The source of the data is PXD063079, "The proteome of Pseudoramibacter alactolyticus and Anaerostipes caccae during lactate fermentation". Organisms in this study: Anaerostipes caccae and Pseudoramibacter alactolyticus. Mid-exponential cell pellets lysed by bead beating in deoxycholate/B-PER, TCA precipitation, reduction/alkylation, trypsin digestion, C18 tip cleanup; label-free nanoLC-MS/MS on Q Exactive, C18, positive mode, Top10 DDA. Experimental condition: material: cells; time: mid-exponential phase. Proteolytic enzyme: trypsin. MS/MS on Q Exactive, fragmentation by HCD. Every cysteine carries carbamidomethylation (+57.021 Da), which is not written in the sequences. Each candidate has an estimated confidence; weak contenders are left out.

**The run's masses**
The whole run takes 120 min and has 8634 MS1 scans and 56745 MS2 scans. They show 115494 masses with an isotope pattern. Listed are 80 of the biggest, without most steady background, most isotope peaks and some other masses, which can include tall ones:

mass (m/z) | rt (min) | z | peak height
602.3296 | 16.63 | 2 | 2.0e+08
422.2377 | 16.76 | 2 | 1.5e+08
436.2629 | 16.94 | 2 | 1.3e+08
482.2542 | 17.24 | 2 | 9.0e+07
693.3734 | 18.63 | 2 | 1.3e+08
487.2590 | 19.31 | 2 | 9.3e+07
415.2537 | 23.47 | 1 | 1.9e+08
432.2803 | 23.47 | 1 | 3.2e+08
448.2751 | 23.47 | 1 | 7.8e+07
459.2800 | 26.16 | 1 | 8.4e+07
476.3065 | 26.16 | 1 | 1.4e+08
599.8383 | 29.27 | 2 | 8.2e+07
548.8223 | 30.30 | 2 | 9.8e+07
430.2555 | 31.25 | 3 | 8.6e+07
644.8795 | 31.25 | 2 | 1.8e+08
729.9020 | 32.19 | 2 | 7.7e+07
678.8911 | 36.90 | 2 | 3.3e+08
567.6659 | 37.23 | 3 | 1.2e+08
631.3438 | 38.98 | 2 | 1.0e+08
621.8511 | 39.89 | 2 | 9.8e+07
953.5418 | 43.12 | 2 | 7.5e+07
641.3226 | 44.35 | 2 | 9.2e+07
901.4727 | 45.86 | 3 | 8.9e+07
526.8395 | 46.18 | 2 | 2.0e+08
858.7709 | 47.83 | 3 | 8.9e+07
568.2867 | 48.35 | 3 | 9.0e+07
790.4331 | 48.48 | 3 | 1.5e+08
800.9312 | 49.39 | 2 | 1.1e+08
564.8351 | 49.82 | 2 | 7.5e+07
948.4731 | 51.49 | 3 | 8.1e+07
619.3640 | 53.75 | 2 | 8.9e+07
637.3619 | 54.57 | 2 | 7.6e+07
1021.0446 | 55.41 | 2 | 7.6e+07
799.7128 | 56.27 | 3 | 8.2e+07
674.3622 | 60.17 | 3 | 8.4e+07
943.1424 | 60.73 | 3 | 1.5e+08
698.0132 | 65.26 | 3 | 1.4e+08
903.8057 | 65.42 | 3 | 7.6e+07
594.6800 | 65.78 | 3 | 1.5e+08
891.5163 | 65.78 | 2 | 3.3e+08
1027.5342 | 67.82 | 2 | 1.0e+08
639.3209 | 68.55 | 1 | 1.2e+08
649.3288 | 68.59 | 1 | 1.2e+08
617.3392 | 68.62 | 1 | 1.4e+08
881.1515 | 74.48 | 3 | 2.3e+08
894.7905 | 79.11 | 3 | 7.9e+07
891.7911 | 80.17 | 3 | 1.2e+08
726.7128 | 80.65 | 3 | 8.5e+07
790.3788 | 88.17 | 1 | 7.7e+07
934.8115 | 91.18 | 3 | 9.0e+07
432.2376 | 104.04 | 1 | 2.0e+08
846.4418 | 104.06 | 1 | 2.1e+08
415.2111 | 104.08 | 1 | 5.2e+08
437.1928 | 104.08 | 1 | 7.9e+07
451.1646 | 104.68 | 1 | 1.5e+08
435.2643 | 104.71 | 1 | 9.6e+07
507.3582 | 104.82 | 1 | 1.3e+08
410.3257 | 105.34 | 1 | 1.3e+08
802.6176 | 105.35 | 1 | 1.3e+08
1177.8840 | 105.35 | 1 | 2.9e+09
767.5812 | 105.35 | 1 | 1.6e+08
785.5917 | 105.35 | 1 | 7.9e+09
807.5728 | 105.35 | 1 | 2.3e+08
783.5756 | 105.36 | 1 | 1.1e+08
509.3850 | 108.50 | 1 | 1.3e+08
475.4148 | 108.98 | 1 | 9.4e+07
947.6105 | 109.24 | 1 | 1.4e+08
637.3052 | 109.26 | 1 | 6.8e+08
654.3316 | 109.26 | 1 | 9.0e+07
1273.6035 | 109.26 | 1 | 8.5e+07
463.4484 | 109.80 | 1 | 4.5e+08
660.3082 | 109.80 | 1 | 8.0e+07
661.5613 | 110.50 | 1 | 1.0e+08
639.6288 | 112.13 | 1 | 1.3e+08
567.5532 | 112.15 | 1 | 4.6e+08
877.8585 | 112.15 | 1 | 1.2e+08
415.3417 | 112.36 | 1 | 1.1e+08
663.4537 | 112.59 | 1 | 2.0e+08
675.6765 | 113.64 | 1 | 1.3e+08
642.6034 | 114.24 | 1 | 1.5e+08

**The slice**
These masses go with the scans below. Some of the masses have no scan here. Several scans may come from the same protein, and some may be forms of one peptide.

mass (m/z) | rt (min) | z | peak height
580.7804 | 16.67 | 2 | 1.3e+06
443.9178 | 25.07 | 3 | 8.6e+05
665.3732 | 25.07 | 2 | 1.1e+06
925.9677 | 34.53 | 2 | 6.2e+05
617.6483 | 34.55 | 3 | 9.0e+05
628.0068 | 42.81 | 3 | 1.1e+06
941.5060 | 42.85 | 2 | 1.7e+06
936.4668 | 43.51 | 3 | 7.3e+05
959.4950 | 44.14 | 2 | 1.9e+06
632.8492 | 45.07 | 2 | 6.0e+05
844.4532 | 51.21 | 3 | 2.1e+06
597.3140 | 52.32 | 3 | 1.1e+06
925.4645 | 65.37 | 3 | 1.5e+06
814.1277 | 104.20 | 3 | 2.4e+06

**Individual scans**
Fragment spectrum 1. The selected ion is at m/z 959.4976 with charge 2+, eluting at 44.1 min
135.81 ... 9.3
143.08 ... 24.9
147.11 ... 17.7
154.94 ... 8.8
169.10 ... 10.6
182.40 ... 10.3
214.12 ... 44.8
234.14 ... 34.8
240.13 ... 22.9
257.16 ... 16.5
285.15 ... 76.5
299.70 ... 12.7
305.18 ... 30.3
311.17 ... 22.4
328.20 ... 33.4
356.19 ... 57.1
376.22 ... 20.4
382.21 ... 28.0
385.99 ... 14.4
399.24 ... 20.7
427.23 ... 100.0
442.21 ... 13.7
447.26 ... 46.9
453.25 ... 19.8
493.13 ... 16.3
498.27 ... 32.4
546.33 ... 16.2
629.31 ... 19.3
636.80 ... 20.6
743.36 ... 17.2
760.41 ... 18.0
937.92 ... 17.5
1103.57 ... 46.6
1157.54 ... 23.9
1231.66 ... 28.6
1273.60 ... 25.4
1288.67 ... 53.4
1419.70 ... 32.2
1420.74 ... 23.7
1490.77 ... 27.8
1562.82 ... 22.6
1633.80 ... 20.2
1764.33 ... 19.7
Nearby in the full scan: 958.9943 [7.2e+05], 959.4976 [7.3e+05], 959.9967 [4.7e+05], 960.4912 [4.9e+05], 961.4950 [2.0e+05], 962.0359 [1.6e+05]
Peptide call: unidentified

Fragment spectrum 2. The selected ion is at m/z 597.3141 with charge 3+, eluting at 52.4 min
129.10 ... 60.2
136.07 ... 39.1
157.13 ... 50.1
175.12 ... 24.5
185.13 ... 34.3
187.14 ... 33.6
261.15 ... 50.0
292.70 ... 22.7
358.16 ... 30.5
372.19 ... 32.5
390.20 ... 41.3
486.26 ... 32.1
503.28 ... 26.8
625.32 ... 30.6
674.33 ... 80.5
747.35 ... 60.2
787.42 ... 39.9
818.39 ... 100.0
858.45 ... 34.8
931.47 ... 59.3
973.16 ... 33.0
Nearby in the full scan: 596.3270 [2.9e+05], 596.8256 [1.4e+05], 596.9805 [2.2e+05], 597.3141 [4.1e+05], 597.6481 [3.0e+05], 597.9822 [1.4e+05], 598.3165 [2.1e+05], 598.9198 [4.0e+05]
Peptide call: STKDELLAIADELENK as its M+1 isotope (confident)
From: Dehydratase small subunit (HMP0721_1965, E6MIY0)
Fragment annotation: 261.15 = y2, 390.20 = y3, 503.28 = y4, 747.35 = y6, 818.39 = y7, 931.47 = y8, 674.33 = b6, 787.42 = b7, 858.45 = b8, 129.10 = y1-H2O, 372.19 = y3-H2O, 486.26 = y4-NH3, 157.13 = int. LA-CO, 185.13 = int. LA, 358.16 = int. DEL

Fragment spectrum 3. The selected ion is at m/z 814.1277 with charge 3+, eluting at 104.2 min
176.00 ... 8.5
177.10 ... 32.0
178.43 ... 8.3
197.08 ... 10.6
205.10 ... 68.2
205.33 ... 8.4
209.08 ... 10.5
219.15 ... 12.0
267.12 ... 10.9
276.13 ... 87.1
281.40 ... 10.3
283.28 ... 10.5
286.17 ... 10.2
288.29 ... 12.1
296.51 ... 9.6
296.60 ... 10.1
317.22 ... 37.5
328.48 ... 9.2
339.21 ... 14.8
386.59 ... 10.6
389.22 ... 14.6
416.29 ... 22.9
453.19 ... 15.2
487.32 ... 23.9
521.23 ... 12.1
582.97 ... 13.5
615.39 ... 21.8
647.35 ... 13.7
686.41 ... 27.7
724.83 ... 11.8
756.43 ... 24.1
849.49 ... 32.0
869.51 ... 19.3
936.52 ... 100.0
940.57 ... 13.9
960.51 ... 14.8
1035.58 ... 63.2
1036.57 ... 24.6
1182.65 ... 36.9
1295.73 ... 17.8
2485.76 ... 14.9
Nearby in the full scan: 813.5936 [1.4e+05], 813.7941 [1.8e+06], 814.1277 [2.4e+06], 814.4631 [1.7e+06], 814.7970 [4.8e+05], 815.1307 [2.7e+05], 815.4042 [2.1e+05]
Peptide call: GFAIGSAALTALALFVSYAQAVGLK as its M+1 isotope (confident)
From: Putative K(+)-stimulated pyrophosphate-energized sodium pump (hppA, E6ME98)
Fragment annotation: 317.22 = y3, 416.29 = y4, 487.32 = y5, 615.39 = y6, 686.41 = y7, 849.49 = y8, 936.52 = y9, 1035.58 = y10, 1182.65 = y11, 1295.73 = y12, 205.10 = b2, 276.13 = b3, 389.22 = b4, 960.51 = b11, 177.10 = a2

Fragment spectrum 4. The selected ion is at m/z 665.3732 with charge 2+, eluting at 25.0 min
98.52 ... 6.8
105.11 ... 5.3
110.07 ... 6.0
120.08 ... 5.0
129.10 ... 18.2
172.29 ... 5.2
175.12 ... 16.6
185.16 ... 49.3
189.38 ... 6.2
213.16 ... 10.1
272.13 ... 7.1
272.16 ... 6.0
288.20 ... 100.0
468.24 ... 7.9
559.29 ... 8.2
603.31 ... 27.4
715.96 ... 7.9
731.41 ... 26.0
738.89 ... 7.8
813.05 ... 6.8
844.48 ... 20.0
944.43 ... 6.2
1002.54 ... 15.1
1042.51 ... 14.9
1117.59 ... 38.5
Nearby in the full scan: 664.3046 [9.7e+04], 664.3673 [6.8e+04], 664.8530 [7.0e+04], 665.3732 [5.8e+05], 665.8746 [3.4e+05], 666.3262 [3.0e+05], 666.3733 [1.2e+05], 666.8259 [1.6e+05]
Peptide call: VLDGTLKAEDLR (confident)
From: Dehydratase small subunit (HMP0721_1965, E6MIY0)
Fragment annotation: 175.12 = y1, 288.20 = y2, 603.31 = y5, 731.41 = y6, 844.48 = y7, 1002.54 = y9, 1117.59 = y10, 559.29 = y10++, 213.16 = b2, 468.24 = b5-H2O, 185.16 = a2, 272.16 = int. GTL

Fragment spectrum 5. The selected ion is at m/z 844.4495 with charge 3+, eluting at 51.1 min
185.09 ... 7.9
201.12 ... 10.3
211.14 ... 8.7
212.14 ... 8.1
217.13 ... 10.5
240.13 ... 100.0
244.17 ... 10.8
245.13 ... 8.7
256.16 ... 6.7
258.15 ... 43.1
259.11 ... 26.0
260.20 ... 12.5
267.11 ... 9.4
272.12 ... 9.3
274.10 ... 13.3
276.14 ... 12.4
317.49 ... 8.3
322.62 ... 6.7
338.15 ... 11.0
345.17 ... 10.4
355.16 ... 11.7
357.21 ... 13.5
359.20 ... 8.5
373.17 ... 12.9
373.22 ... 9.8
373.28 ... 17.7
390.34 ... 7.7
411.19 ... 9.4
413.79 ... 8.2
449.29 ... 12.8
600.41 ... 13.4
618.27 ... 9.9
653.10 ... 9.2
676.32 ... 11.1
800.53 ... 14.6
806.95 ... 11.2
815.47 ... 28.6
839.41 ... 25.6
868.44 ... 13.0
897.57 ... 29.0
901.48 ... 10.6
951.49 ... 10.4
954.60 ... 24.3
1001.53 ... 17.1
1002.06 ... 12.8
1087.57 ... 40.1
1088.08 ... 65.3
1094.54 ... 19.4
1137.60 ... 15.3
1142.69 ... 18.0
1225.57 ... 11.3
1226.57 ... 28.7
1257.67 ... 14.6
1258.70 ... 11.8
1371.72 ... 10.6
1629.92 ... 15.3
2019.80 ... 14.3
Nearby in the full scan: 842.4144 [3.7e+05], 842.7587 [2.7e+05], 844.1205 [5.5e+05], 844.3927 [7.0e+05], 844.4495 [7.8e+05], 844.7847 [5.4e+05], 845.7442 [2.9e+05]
Peptide call: ASVVGDTVGDPFKDTSGPSINILIK as its M+1 isotope (confident)
From: Putative K(+)-stimulated pyrophosphate-energized sodium pump (hppA, E6ME98)
Fragment annotation: 260.20 = y2, 373.28 = y3, 600.41 = y5, 800.53 = y7, 897.57 = y8, 449.29 = y8++, 954.60 = y9, 1142.69 = y11, 1629.92 = y15, 815.47 = y15++, 901.48 = y17++, 1001.53 = y19++, 1087.57 = y21++, 258.15 = b3, 357.21 = b4, 806.95 = y15-NH3++, 240.13 = b3-H2O, 185.09 = int. PS, 201.12 = int. TV, 217.13 = int. PF-CO, 245.13 = int. PF, 256.16 = int. VVG, 272.12 = int. VGD, 274.10 = int. GDT, 373.17 = int. VGDT, 373.22 = int. PFK, 1088.08 = y21++ M+1

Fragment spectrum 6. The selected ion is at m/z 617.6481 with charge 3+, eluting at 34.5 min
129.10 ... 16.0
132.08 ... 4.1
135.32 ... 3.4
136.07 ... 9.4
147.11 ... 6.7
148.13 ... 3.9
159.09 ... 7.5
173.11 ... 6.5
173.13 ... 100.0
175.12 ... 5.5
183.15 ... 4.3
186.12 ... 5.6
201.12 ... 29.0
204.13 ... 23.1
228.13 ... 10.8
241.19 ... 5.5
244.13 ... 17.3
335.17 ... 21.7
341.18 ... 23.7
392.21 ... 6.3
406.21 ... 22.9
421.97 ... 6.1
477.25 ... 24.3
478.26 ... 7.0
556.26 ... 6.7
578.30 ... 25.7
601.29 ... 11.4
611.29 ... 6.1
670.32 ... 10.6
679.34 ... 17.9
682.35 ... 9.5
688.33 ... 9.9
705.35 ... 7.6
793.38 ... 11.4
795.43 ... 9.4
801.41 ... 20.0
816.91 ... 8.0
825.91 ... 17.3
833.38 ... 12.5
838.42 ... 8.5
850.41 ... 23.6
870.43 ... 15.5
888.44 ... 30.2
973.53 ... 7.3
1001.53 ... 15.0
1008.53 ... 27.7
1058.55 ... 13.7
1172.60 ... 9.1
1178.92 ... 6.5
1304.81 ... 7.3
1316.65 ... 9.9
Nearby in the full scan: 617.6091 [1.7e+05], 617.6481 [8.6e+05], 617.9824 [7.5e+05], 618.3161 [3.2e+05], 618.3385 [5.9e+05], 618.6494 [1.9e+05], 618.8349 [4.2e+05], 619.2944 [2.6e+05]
Peptide call: SITDRLDSLGNTTAAMGK (confident)
From: Putative K(+)-stimulated pyrophosphate-energized sodium pump (hppA, E6ME98)
Fragment annotation: 147.11 = y1, 204.13 = y2, 335.17 = y3, 406.21 = y4, 477.25 = y5, 578.30 = y6, 679.34 = y7, 793.38 = y8, 850.41 = y9, 825.91 = y16++, 201.12 = b2, 801.41 = b7, 888.44 = b8, 1001.53 = b9, 1058.55 = b10, 1172.60 = b11, 129.10 = y1-H2O, 186.12 = y2-H2O, 833.38 = y9-NH3, 392.21 = b7-H2O++, 870.43 = b8-H2O, 173.13 = a2, 973.53 = a9, 244.13 = int. TAA

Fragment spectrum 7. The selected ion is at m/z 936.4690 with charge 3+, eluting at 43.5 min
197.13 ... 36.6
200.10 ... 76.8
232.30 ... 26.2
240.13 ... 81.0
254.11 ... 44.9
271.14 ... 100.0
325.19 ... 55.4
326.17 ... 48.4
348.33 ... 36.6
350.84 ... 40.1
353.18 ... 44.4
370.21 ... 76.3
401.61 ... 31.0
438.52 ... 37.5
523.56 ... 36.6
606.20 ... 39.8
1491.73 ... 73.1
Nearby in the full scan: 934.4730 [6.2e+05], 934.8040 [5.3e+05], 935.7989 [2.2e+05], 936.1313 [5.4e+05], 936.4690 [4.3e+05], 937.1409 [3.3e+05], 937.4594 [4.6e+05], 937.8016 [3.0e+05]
Peptide call: unidentified

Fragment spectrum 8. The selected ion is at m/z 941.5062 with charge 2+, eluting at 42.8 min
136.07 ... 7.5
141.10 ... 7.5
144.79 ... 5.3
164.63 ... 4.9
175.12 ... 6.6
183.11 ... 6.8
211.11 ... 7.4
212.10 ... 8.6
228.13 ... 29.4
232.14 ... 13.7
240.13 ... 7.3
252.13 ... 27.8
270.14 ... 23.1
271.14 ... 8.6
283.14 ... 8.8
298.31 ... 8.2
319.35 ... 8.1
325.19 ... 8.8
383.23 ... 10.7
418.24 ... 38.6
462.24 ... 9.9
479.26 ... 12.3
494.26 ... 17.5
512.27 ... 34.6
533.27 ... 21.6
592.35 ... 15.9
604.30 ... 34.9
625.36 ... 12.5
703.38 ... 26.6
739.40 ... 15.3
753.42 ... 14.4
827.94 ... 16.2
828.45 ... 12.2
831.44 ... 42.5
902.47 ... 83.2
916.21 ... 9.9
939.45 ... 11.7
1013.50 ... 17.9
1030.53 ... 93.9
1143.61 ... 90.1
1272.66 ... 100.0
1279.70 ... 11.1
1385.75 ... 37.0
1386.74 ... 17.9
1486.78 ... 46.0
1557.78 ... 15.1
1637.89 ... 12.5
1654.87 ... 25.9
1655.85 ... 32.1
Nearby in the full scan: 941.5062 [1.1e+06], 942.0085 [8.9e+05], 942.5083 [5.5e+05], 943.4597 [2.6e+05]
Peptide call: INPATLELQAQVADSVGR (confident)
From: Dehydratase small subunit (HMP0721_1965, E6MIY0)
Fragment annotation: 175.12 = y1, 232.14 = y2, 418.24 = y4, 533.27 = y5, 604.30 = y6, 703.38 = y7, 831.44 = y8, 902.47 = y9, 1030.53 = y10, 1143.61 = y11, 1272.66 = y12, 1385.75 = y13, 1486.78 = y14, 1654.87 = y16, 827.94 = y16++, 228.13 = b2, 325.19 = b3, 739.40 = b7, 1013.50 = y10-NH3, 211.11 = b2-NH3, 479.26 = b5-H2O, 592.35 = b6-H2O, 212.10 = int. NP, 252.13 = int. PAT-H2O, 270.14 = int. PAT, 283.14 = int. NPA, 383.23 = int. PATL, 512.27 = int. PATLE, 625.36 = int. PATLEL

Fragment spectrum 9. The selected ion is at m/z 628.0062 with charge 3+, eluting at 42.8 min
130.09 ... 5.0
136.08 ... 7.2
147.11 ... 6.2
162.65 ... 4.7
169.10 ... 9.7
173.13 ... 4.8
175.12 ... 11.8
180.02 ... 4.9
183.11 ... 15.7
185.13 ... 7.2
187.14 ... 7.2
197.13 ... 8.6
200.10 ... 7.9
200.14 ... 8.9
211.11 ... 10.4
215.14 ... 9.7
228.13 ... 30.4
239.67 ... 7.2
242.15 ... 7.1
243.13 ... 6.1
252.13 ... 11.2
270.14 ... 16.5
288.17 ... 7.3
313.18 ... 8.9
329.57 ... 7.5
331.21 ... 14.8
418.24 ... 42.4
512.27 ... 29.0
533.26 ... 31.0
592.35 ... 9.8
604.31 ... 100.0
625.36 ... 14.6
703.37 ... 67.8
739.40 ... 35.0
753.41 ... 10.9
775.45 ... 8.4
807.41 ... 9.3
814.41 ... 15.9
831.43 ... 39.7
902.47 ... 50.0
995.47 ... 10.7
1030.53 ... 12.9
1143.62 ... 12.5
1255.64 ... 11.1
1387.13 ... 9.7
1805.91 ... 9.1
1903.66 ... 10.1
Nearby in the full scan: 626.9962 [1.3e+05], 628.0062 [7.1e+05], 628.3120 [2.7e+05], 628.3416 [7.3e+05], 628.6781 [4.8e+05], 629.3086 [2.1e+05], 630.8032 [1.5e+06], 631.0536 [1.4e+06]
Same neutral mass as scan 8, in a different charge state and at about the same time. The peaks in common include that scan's y4, y5, y6, y7, y8, y9, y10 and y11.
Peptide call: INPATLELQAQVADSVGR (confident)
From: Dehydratase small subunit (HMP0721_1965, E6MIY0)
Fragment annotation: 175.12 = y1, 331.21 = y3, 418.24 = y4, 533.26 = y5, 604.31 = y6, 703.37 = y7, 831.43 = y8, 902.47 = y9, 1030.53 = y10, 1143.62 = y11, 228.13 = b2, 739.40 = b7, 814.41 = y8-NH3, 1255.64 = y12-NH3, 211.11 = b2-NH3, 592.35 = b6-H2O, 200.14 = a2, 169.10 = int. PA, 187.14 = int. TL-CO, 197.13 = int. TL-H2O, 200.10 = int. QA, 215.14 = int. TL, 242.15 = int. LQ, 243.13 = int. LE, 252.13 = int. PAT-H2O, 270.14 = int. PAT, 512.27 = int. PATLE, 625.36 = int. PATLEL

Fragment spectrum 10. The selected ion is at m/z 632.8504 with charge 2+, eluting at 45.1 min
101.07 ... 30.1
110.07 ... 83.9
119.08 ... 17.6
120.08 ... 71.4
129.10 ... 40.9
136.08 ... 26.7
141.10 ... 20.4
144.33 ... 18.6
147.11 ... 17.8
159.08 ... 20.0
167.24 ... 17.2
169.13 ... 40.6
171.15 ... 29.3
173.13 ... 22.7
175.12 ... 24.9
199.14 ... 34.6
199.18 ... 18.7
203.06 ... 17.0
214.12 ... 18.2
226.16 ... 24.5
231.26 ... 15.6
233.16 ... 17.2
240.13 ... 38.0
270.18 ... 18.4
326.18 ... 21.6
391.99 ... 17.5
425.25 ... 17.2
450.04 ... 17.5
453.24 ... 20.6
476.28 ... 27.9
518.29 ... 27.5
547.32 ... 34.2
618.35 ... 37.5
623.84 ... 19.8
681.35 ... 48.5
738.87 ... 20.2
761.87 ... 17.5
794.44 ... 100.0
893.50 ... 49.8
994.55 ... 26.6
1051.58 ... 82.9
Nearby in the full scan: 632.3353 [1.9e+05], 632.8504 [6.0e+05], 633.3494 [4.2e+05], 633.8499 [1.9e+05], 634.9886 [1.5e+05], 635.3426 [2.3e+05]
Peptide call: GGVGTVLYEITR (confident)
From: Hydrogenase expression/formation protein HypE (hypE, E6MDY5)
Fragment annotation: 175.12 = y1, 518.29 = y4, 681.35 = y5, 794.44 = y6, 893.50 = y7, 994.55 = y8, 1051.58 = y9, 214.12 = b3, 453.24 = b6-H2O, 623.84 = prec-H2O++, 136.08 = immonium Y

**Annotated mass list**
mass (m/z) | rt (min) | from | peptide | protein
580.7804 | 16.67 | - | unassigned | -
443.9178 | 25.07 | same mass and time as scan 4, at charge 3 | VLDGTLKAEDLR | Dehydratase small subunit (E6MIY0)
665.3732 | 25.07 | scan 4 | VLDGTLKAEDLR | Dehydratase small subunit (E6MIY0)
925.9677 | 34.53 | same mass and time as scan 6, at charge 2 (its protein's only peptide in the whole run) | SITDRLDSLGNTTAAMGK | hppA (rests on one peptide)
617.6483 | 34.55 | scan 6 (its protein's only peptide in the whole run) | SITDRLDSLGNTTAAMGK | hppA (rests on one peptide)
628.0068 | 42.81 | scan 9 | INPATLELQAQVADSVGR | Dehydratase small subunit (E6MIY0)
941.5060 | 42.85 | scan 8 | INPATLELQAQVADSVGR | Dehydratase small subunit (E6MIY0)
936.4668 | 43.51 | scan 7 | unassigned | -
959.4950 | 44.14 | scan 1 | unassigned | -
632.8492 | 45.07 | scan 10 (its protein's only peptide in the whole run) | GGVGTVLYEITR | hypE (rests on one peptide)
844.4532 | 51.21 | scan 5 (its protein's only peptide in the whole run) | ASVVGDTVGDPFKDTSGPSINILIK as its M+1 isotope | hppA (rests on one peptide)
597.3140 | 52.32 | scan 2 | STKDELLAIADELENK as its M+1 isotope | Dehydratase small subunit (E6MIY0)
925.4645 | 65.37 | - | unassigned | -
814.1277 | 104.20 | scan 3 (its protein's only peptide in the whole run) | GFAIGSAALTALALFVSYAQAVGLK as its M+1 isotope | hppA (rests on one peptide)

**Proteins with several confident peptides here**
- Scans 2, 4, 8 and 9: 3 peptides of Dehydratase small subunit (HMP0721_1965, E6MIY0). These scans cover residues 66-95 and 128-143 of its 170 residues.
- Scans 3, 5 and 6: 3 peptides of Putative K(+)-stimulated pyrophosphate-energized sodium pump (hppA, E6ME98). These scans cover residues 428-470 and 616-640 of its 660 residues.